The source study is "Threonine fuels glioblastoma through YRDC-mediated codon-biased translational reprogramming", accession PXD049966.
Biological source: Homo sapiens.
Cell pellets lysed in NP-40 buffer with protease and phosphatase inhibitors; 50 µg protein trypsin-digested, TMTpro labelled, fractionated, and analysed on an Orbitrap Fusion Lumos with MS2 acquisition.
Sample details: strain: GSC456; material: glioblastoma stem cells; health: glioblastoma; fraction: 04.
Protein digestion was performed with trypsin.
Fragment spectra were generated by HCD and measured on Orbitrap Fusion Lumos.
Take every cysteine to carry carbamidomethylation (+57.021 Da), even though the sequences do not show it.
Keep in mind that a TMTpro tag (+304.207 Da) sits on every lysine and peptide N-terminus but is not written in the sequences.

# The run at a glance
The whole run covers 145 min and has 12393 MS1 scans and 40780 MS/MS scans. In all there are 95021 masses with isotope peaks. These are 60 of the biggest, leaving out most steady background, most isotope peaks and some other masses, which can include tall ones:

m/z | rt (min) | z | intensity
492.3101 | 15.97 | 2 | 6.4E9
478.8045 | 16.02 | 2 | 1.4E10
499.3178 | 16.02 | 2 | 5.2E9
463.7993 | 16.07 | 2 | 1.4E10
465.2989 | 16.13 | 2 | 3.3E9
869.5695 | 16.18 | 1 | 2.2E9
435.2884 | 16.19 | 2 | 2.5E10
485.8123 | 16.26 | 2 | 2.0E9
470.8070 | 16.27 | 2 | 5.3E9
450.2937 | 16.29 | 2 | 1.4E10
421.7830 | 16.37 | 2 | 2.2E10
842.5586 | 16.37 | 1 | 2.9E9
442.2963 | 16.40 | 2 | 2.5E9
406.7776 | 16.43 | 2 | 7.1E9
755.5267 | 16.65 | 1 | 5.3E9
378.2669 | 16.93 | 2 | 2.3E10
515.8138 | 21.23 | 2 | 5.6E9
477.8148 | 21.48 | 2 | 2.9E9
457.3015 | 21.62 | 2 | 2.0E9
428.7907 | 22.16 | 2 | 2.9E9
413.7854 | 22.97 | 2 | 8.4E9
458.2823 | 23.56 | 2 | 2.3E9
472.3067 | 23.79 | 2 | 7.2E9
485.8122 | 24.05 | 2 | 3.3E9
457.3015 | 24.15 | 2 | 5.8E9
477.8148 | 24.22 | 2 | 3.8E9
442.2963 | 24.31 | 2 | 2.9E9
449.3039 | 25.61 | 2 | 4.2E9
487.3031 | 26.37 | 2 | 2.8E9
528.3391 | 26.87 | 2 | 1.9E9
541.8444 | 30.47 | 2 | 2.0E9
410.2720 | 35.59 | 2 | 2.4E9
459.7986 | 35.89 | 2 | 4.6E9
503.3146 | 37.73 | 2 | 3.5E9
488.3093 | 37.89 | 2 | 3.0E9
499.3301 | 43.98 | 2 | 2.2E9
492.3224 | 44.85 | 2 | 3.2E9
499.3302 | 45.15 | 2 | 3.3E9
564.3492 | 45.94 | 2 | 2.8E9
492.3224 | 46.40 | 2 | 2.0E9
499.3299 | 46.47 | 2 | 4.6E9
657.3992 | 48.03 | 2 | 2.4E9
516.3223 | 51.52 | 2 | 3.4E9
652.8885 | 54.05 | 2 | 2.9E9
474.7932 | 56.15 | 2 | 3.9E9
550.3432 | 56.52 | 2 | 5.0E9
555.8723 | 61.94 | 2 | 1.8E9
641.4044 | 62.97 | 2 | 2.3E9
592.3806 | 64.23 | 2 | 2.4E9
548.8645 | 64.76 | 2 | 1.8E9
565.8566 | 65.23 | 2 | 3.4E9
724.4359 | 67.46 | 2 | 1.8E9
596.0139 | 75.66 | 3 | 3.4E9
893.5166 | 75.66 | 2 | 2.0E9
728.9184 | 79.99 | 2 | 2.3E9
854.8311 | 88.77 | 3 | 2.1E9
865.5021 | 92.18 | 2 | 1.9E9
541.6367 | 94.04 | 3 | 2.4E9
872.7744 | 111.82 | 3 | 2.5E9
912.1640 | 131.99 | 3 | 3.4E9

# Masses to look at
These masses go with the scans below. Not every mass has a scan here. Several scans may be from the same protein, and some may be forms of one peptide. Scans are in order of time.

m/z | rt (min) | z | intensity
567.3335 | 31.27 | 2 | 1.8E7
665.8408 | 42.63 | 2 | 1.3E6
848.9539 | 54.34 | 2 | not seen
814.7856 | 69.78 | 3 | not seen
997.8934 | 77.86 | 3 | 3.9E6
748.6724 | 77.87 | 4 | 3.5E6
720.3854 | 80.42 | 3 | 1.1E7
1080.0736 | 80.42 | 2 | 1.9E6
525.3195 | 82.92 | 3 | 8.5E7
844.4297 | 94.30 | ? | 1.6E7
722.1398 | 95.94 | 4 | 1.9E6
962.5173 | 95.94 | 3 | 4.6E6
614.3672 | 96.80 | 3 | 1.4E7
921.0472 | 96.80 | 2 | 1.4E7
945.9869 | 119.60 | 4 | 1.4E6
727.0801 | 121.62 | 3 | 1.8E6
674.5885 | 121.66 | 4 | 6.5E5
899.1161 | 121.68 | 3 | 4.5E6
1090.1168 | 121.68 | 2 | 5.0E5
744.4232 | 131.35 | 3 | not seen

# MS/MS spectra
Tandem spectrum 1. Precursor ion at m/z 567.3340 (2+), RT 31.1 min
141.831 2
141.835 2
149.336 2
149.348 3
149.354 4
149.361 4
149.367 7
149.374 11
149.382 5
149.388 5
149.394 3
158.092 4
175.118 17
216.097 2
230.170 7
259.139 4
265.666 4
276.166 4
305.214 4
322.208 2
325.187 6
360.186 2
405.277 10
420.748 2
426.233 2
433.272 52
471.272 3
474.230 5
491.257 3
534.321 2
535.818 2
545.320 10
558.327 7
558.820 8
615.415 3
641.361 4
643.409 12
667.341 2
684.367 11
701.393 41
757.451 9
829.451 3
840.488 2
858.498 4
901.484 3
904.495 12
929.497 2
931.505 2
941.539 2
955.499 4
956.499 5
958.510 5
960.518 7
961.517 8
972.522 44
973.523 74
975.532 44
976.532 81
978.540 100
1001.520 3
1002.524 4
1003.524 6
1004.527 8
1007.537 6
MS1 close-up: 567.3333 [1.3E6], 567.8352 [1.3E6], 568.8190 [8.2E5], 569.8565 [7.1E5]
ID: QPLNTTR
Probability: 0.99
Other possibilities: none in contention
From: Tyrosine-protein phosphatase non-receptor type 11 (PTPN11, Q06124)
Interpreted peaks: [(175.118, "y1"), (276.166, "y2"), (491.257, "y4"), (701.393, "y6"), (433.272, "b1"), (643.409, "b3"), (757.451, "b4"), (858.498, "b5"), (158.092, "y1-NH3"), (259.139, "y2-NH3"), (360.186, "y3-NH3"), (474.230, "y4-NH3"), (684.367, "y6-NH3"), (840.488, "b5-H2O"), (941.539, "b6-H2O"), (405.277, "a1"), (615.415, "a3"), (558.327, "p-H2O(2+)"), (558.820, "p-NH3(2+)"), (325.187, "internal PLN"), (426.233, "internal PLNT"), (305.214, "cleaved tag")]

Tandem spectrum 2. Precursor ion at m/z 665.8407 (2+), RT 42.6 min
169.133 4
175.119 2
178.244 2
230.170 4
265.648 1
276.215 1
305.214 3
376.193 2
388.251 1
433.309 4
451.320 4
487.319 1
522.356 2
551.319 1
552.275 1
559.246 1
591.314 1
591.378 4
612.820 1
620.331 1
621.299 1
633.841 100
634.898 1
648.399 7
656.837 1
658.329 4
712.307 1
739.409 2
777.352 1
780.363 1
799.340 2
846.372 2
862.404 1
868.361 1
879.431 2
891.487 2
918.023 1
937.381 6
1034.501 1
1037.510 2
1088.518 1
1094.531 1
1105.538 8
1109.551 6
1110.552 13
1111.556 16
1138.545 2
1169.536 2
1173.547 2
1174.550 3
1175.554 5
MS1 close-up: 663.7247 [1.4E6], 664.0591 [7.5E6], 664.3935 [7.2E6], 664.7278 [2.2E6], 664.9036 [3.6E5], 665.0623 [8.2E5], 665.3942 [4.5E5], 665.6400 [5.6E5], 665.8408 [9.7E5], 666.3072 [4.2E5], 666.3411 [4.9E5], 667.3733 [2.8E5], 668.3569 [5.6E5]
ID: M(+15.99)VFQENSR
Probability: 0.90
Other possibilities: none in contention
From: Tyrosine-protein phosphatase non-receptor type 11 (PTPN11, Q06124)
Interpreted peaks: [(175.119, "y1"), (376.193, "y3"), (780.363, "y6"), (879.431, "y7"), (551.319, "b2"), (862.404, "y7-NH3"), (487.319, "b2-CH4SO"), (891.487, "b5-CH4SO"), (1138.545, "b7-H2O"), (633.841, "p-CH4SO(2+)"), (656.837, "p-H2O(2+)"), (305.214, "cleaved tag")]

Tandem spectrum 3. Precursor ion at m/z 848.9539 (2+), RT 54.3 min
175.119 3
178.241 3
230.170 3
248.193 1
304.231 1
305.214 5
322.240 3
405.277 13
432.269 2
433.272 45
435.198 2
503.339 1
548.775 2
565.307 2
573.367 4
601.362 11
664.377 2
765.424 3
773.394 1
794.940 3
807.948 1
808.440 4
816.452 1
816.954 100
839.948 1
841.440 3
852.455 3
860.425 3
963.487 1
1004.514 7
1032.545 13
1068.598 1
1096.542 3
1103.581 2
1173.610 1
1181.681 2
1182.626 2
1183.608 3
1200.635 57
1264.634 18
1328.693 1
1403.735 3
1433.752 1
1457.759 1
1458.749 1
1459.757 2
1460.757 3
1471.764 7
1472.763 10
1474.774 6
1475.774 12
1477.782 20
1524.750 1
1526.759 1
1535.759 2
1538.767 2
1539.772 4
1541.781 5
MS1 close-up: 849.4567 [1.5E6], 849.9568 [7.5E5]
ID: QPAPM(+15.99)STVLYNR
Probability: 0.99
Other possibilities: none in contention
From: NudC domain-containing protein 1 (NUDCD1, Q96RS6)
Interpreted peaks: [(175.119, "y1"), (565.307, "y4"), (664.377, "y5"), (765.424, "y6"), (852.455, "y7"), (1096.542, "y9"), (548.775, "y9(2+)"), (1264.634, "y11"), (433.272, "b1"), (601.362, "b3"), (435.198, "y3-NH3"), (1032.545, "y9-CH4SO"), (1103.581, "y10-CH4SO"), (1200.635, "y11-CH4SO"), (1068.598, "b8-CH4SO"), (1181.681, "b9-CH4SO"), (405.277, "a1"), (573.367, "a3"), (816.954, "p-CH4SO(2+)"), (839.948, "p-H2O(2+)"), (305.214, "cleaved tag")]

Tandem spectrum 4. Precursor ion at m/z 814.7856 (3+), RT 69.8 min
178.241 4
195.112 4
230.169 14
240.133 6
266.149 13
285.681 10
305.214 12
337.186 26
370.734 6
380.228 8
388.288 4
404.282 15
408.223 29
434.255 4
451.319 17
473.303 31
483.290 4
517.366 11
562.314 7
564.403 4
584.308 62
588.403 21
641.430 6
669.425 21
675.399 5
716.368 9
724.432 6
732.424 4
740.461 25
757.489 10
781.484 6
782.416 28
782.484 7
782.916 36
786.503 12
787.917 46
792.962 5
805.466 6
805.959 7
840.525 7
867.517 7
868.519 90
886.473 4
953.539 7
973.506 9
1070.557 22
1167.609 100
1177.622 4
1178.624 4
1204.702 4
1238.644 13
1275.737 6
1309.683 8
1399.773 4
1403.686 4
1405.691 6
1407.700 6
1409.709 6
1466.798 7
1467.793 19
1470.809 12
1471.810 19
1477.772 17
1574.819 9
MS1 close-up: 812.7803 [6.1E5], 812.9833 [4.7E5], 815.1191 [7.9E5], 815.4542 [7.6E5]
ID: PAPVAQPPAAAPPSAVGSSAAAPR
Probability: 0.99
Other possibilities: none in contention
From: Coiled-coil-helix-coiled-coil-helix domain-containing protein 2 (CHCHD2, Q9Y6H1) (or a close relative)
Interpreted peaks: [(716.368, "y8"), (408.223, "y9(2+)"), (886.473, "y10"), (973.506, "y11"), (1070.557, "y12"), (1167.609, "y13"), (584.308, "y13(2+)"), (1238.644, "y14"), (1309.683, "y15"), (1477.772, "y17"), (1574.819, "y18"), (787.917, "y18(2+)"), (473.303, "b2"), (669.425, "b4"), (740.461, "b5"), (868.519, "b6"), (1204.702, "b10"), (1275.737, "b11"), (641.430, "a4"), (840.525, "a6"), (195.112, "internal PP"), (240.133, "internal PAA"), (266.149, "internal PPA"), (337.186, "internal PPAA"), (305.214, "cleaved tag")]

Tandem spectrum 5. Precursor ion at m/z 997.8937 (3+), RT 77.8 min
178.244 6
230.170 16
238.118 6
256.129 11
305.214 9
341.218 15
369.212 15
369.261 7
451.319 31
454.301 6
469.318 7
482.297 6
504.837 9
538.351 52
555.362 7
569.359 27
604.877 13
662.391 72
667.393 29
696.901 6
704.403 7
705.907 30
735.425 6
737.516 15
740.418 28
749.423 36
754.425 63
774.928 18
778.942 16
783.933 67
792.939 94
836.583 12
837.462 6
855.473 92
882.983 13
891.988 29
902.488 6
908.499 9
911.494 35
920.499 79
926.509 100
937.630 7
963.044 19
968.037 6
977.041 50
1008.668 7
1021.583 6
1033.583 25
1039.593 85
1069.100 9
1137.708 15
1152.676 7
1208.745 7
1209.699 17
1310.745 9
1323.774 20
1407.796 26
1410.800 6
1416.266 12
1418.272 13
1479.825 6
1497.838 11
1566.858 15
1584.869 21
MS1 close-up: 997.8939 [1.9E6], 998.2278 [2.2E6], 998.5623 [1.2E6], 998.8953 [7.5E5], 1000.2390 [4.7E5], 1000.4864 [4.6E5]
ID: KVTAEADSSSPTGILATSESK
Probability: 0.99
Other possibilities: none in contention
From: Shootin-1 (SHTN1, A0MZ66)
Interpreted peaks: [(451.319, "y1"), (538.351, "y2"), (667.393, "y3"), (754.425, "y4"), (855.473, "y5"), (926.509, "y6"), (1039.593, "y7"), (1152.676, "y8"), (1209.699, "y9"), (1310.745, "y10"), (1407.796, "y11"), (704.403, "y11(2+)"), (737.516, "b1"), (369.261, "b1(2+)"), (836.583, "b2"), (937.630, "b3"), (469.318, "b3(2+)"), (1008.668, "b4"), (504.837, "b4(2+)"), (1137.708, "b5"), (569.359, "b5(2+)"), (1208.745, "b6"), (604.877, "b6(2+)"), (1323.774, "b7"), (662.391, "b7(2+)"), (1410.800, "b8"), (705.907, "b8(2+)"), (1497.838, "b9"), (749.423, "b9(2+)"), (1584.869, "b10"), (792.939, "b10(2+)"), (891.988, "b12(2+)"), (920.499, "b13(2+)"), (977.041, "b14(2+)"), (1033.583, "b15(2+)"), (1069.100, "b16(2+)"), (837.462, "y5-H2O"), (908.499, "y6-H2O"), (1021.583, "y7-H2O"), (696.901, "b8-H2O(2+)"), (1479.825, "b9-H2O"), (740.418, "b9-H2O(2+)"), (1566.858, "b10-H2O"), (783.933, "b10-H2O(2+)"), (882.983, "b12-H2O(2+)"), (911.494, "b13-H2O(2+)"), (968.037, "b14-H2O(2+)"), (238.118, "internal PTG-H2O"), (256.129, "internal PTG"), (369.212, "internal PTGI"), (482.297, "internal PTGIL"), (305.214, "cleaved tag")]

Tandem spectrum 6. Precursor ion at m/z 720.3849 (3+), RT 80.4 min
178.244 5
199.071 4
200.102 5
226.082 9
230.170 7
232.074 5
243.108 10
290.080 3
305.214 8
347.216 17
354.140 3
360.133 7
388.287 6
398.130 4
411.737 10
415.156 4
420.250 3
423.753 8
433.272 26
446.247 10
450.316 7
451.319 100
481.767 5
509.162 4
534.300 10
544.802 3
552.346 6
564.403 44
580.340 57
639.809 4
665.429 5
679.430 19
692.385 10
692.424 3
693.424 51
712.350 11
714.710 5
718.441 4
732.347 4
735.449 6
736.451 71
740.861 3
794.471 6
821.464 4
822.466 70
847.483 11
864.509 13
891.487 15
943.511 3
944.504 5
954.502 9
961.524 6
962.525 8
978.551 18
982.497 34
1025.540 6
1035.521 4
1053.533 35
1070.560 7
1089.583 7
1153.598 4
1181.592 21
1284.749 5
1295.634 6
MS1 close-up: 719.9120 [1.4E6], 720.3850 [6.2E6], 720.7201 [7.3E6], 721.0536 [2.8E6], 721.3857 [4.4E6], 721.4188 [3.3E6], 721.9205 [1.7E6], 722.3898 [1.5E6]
ID: QFLECAQNQGDIK
Probability: 0.99
Other possibilities: none in contention
From: Coiled-coil-helix-coiled-coil-helix domain-containing protein 2 (CHCHD2, Q9Y6H1) (or a close relative)
Interpreted peaks: [(451.319, "y1"), (564.403, "y2"), (679.430, "y3"), (736.451, "y4"), (864.509, "y5"), (978.551, "y6"), (433.272, "b1"), (580.340, "b2"), (693.424, "b3"), (822.466, "b4"), (982.497, "b5"), (1053.533, "b6"), (1181.592, "b7"), (1295.634, "b8"), (718.441, "y4-H2O"), (847.483, "y5-NH3"), (423.753, "y5-H2O(2+)"), (961.524, "y6-NH3"), (1089.583, "y7-NH3"), (544.802, "y7-H2O(2+)"), (1035.521, "b6-H2O"), (552.346, "a2"), (665.429, "a3"), (794.471, "a4"), (954.502, "a5"), (1025.540, "a6"), (1153.598, "a7"), (714.710, "p-NH3(3+)"), (200.102, "internal AQ"), (232.074, "internal CA"), (243.108, "internal QN"), (290.080, "internal EC"), (360.133, "internal CAQ"), (415.156, "internal NQGD"), (305.214, "cleaved tag")]

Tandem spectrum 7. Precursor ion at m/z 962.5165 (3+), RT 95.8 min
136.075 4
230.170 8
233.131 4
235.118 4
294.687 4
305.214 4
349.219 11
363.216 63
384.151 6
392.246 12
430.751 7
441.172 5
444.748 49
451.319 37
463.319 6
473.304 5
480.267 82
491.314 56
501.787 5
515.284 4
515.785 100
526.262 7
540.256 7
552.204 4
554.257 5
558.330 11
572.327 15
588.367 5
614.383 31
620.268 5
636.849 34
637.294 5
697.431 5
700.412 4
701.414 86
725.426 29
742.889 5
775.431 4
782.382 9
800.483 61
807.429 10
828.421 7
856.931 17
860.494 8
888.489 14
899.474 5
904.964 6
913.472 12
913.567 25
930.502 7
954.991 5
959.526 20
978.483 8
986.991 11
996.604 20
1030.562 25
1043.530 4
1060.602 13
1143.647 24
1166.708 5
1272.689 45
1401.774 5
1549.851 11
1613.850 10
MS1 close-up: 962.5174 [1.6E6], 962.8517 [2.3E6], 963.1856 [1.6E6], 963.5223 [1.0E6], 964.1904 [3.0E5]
ID: SVPHYAAIEPDGNGLM(+15.99)IVSYK
Probability: 0.99
Other possibilities: none in contention
From: NudC domain-containing protein 1 (NUDCD1, Q96RS6)
Interpreted peaks: [(451.319, "y1"), (614.383, "y2"), (701.414, "y3"), (800.483, "y4"), (913.567, "y5"), (1060.602, "y6"), (1401.774, "y10"), (1613.850, "y12"), (807.429, "y12(2+)"), (392.246, "b1"), (491.314, "b2"), (588.367, "b3"), (725.426, "b4"), (363.216, "b4(2+)"), (888.489, "b5"), (444.748, "b5(2+)"), (959.526, "b6"), (480.267, "b6(2+)"), (1030.562, "b7"), (515.785, "b7(2+)"), (1143.647, "b8"), (572.327, "b8(2+)"), (1272.689, "b9"), (636.849, "b9(2+)"), (742.889, "b11(2+)"), (828.421, "b13(2+)"), (856.931, "b14(2+)"), (913.472, "b15(2+)"), (986.991, "b16(2+)"), (1043.530, "b17(2+)"), (996.604, "y6-CH4SO"), (1166.708, "y8-CH4SO"), (1549.851, "y12-CH4SO"), (775.431, "y12-CH4SO(2+)"), (473.304, "b2-H2O"), (904.964, "b15-NH3(2+)"), (978.483, "b16-NH3(2+)"), (463.319, "a2"), (697.431, "a4"), (860.494, "a5"), (235.118, "internal PH"), (384.151, "internal PDGN"), (441.172, "internal PDGNG"), (540.256, "internal PHYAA"), (554.257, "internal PDGNGL"), (136.075, "immonium Y"), (305.214, "cleaved tag")]

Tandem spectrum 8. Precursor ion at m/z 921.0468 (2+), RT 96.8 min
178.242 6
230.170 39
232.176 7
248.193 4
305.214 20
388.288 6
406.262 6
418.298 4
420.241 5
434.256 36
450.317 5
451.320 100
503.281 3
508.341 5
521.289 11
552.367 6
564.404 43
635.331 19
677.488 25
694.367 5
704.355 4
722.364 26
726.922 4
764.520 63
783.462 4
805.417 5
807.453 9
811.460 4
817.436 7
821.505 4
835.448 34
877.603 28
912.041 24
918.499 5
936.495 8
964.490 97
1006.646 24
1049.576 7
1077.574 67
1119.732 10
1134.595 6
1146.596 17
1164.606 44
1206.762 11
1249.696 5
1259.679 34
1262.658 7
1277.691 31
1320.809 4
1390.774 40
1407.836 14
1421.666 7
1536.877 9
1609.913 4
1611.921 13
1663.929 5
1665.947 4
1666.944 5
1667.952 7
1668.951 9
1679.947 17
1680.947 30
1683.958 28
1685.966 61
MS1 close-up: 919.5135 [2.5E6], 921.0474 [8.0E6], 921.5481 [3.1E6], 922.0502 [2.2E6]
ID: ESNSLEISLIK
Probability: 0.99
Other possibilities: none in contention
From: NudC domain-containing protein 1 (NUDCD1, Q96RS6)
Interpreted peaks: [(451.320, "y1"), (564.404, "y2"), (677.488, "y3"), (764.520, "y4"), (877.603, "y5"), (1006.646, "y6"), (1119.732, "y7"), (1206.762, "y8"), (1320.809, "y9"), (1407.836, "y10"), (434.256, "b1"), (521.289, "b2"), (635.331, "b3"), (722.364, "b4"), (835.448, "b5"), (964.490, "b6"), (1077.574, "b7"), (1164.606, "b8"), (1277.691, "b9"), (1390.774, "b10"), (503.281, "b2-H2O"), (704.355, "b4-H2O"), (817.436, "b5-H2O"), (1146.596, "b8-H2O"), (1259.679, "b9-H2O"), (406.262, "a1"), (694.367, "a4"), (807.453, "a5"), (936.495, "a6"), (1049.576, "a7"), (1249.696, "a9"), (912.041, "p-H2O(2+)"), (305.214, "cleaved tag")]

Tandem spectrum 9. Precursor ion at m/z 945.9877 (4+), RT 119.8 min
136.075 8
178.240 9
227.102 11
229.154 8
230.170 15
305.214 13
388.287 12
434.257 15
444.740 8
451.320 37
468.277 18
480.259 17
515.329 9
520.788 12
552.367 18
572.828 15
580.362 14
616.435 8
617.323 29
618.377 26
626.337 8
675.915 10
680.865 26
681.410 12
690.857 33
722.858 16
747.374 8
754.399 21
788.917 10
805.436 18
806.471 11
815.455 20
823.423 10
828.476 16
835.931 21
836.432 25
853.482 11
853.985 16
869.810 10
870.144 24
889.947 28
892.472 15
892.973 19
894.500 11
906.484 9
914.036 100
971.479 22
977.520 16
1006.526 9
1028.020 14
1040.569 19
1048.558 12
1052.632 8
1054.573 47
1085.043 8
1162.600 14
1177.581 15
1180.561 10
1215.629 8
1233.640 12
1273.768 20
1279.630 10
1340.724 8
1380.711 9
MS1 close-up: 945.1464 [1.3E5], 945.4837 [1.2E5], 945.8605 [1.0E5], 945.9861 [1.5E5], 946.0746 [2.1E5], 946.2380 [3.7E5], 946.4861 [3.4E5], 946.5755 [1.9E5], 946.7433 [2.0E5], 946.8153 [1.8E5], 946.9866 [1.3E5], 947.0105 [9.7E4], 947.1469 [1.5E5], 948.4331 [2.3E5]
ID: VVLHDGDPNEPVSDYINANIIM(+15.99)PEFETK
Probability: 0.99
Other possibilities: none in contention
From: Tyrosine-protein phosphatase non-receptor type 11 (PTPN11, Q06124)
Interpreted peaks: [(451.320, "y1"), (552.367, "y2"), (681.410, "y3"), (828.476, "y4"), (1054.573, "y6"), (616.435, "b3"), (1040.569, "b7"), (520.788, "b7(2+)"), (626.337, "b9(2+)"), (1380.711, "b10"), (690.857, "b10(2+)"), (788.917, "b12(2+)"), (889.947, "b14(2+)"), (971.479, "b15(2+)"), (1028.020, "b16(2+)"), (1085.043, "b17(2+)"), (1177.581, "b19(2+)"), (823.423, "b13-H2O(2+)"), (136.075, "immonium Y"), (305.214, "cleaved tag")]

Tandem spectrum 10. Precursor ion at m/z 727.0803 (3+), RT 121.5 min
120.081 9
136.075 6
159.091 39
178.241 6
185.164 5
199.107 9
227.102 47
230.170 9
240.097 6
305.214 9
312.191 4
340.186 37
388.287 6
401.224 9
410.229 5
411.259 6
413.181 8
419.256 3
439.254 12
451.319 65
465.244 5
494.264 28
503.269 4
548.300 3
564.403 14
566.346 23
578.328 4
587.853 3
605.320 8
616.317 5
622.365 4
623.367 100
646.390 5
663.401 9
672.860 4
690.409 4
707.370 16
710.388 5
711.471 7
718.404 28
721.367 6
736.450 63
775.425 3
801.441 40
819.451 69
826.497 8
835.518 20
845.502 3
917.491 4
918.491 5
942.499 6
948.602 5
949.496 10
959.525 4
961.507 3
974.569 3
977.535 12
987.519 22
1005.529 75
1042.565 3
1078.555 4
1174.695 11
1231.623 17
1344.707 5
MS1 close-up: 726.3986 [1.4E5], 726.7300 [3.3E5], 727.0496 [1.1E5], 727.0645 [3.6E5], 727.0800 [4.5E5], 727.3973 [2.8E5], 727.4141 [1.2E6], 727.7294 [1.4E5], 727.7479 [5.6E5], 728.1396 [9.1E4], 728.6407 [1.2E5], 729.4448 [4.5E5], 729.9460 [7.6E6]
ID: NEGLTWPELVIGDK
Probability: 0.99
Other possibilities: none in contention
From: NudC domain-containing protein 1 (NUDCD1, Q96RS6)
Interpreted peaks: [(451.319, "y1"), (566.346, "y2"), (623.367, "y3"), (736.450, "y4"), (835.518, "y5"), (948.602, "y6"), (1174.695, "y8"), (587.853, "y8(2+)"), (419.256, "b1"), (548.300, "b2"), (605.320, "b3"), (718.404, "b4"), (819.451, "b5"), (1005.529, "b6"), (1231.623, "b8"), (1344.707, "b9"), (801.441, "b5-H2O"), (987.519, "b6-H2O"), (690.409, "a4"), (977.535, "a6"), (199.107, "internal PE-CO"), (227.102, "internal PE"), (340.186, "internal PEL"), (413.181, "internal WPE"), (439.254, "internal PELV"), (159.091, "immonium W"), (305.214, "cleaved tag")]

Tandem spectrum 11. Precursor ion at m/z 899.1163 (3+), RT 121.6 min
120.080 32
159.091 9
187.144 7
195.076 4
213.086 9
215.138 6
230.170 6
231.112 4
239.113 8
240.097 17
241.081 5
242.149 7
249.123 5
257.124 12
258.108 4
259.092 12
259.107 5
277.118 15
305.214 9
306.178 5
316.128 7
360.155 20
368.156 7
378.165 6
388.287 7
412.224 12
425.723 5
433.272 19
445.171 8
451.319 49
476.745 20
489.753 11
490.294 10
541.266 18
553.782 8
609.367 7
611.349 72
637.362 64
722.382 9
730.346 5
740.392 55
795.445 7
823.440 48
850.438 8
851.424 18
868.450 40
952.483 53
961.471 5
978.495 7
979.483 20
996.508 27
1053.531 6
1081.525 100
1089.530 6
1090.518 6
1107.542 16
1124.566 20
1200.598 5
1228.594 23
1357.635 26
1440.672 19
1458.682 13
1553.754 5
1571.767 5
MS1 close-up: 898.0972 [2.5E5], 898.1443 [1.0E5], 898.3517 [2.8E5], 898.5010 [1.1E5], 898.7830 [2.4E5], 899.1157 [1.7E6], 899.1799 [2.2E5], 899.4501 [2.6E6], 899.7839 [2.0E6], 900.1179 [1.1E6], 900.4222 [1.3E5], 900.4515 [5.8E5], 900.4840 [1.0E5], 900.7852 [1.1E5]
ID: QGFWEEFETLQQQECK
Probability: 0.99
Other possibilities: none in contention
From: Tyrosine-protein phosphatase non-receptor type 11 (PTPN11, Q06124)
Interpreted peaks: [(451.319, "y1"), (611.349, "y2"), (306.178, "y2(2+)"), (740.392, "y3"), (868.450, "y4"), (996.508, "y5"), (1124.566, "y6"), (433.272, "b1"), (490.294, "b2"), (637.362, "b3"), (823.440, "b4"), (952.483, "b5"), (1081.525, "b6"), (1228.594, "b7"), (1357.635, "b8"), (1458.682, "b9"), (1571.767, "b10"), (722.382, "y3-H2O"), (850.438, "y4-H2O"), (851.424, "y4-NH3"), (425.723, "y4-H2O(2+)"), (978.495, "y5-H2O"), (979.483, "y5-NH3"), (489.753, "y5-H2O(2+)"), (1107.542, "y6-NH3"), (553.782, "y6-H2O(2+)"), (1440.672, "b9-H2O"), (1553.754, "b10-H2O"), (609.367, "a3"), (795.445, "a4"), (1053.531, "a6"), (1200.598, "a7"), (187.144, "internal TL-CO"), (215.138, "internal TL"), (240.097, "internal QE-H2O"), (241.081, "internal EE-H2O"), (242.149, "internal LQ"), (249.123, "internal EF-CO"), (257.124, "internal QQ"), (258.108, "internal QE"), (259.092, "internal EE"), (259.107, "internal EF-H2O"), (277.118, "internal EF"), (316.128, "internal WE"), (360.155, "internal FET-H2O"), (378.165, "internal FET"), (445.171, "internal WEE"), (120.080, "immonium F"), (159.091, "immonium W"), (305.214, "cleaved tag")]

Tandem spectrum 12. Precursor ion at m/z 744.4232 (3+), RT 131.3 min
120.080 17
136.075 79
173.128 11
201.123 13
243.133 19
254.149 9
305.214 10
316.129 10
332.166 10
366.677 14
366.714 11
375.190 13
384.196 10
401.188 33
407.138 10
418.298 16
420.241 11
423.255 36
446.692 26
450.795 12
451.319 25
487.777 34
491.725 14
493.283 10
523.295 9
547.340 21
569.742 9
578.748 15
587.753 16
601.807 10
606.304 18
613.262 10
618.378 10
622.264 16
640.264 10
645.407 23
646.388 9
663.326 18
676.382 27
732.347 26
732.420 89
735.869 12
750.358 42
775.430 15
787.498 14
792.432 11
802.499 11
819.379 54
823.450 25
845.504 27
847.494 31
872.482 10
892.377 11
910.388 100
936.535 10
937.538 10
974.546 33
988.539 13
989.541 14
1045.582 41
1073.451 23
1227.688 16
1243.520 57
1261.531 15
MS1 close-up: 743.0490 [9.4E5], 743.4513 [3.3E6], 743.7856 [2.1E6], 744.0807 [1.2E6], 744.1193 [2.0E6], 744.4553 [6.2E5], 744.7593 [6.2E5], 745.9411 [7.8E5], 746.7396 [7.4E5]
ID: QLLQLVALEELDVSSNR
Probability: 0.50
Other possibilities: something else, 0.50
From: Malignant fibrous histiocytoma-amplified sequence 1 (MFHAS1, Q9Y4C4), if the peptide is right
Interpreted peaks: [(787.498, "b4"), (305.214, "cleaved tag")]

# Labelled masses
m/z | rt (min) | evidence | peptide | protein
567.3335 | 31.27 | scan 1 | QPLNTTR | PTPN11
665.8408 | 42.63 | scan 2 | M(+15.99)VFQENSR | PTPN11
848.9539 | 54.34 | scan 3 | QPAPM(+15.99)STVLYNR | NUDCD1
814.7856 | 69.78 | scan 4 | PAPVAQPPAAAPPSAVGSSAAAPR | CHCHD2 (or a close relative)
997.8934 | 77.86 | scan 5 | KVTAEADSSSPTGILATSESK | SHTN1
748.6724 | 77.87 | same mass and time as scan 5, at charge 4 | KVTAEADSSSPTGILATSESK | SHTN1
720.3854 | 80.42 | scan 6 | QFLECAQNQGDIK | CHCHD2 (or a close relative)
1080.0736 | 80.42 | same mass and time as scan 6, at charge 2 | QFLECAQNQGDIK | CHCHD2 (or a close relative)
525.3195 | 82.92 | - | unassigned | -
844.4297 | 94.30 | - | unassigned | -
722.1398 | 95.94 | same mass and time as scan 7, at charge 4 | SVPHYAAIEPDGNGLM(+15.99)IVSYK | NUDCD1
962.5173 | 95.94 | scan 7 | SVPHYAAIEPDGNGLM(+15.99)IVSYK | NUDCD1
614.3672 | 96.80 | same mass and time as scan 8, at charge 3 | ESNSLEISLIK | NUDCD1
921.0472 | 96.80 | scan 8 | ESNSLEISLIK | NUDCD1
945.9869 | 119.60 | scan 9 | VVLHDGDPNEPVSDYINANIIM(+15.99)PEFETK | PTPN11
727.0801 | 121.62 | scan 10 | NEGLTWPELVIGDK | NUDCD1
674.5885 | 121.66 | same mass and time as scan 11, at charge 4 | QGFWEEFETLQQQECK | PTPN11
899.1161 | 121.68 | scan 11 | QGFWEEFETLQQQECK | PTPN11
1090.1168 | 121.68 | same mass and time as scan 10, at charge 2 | NEGLTWPELVIGDK | NUDCD1
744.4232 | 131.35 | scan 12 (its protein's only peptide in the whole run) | QLLQLVALEELDVSSNR (uncertain) | MFHAS1, if the peptide is right (rests on one peptide)

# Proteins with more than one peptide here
- Scans 1, 2, 9 and 11: 4 peptides of Tyrosine-protein phosphatase non-receptor type 11 (PTPN11, Q06124). These scans cover residues 214-220, 245-260, 290-317 and 344-351 of its 593 residues.
- Scans 3, 7, 8 and 10: 4 peptides of NudC domain-containing protein 1 (NUDCD1, Q96RS6). These scans cover residues 230-250, 340-350, 352-365 and 522-533 of its 583 residues.
- Scans 4 and 6: 2 peptides of Coiled-coil-helix-coiled-coil-helix domain-containing protein 2 (CHCHD2, Q9Y6H1). These scans cover residues 28-51 and 120-132 of its 151 residues. Each could also come from a close relative.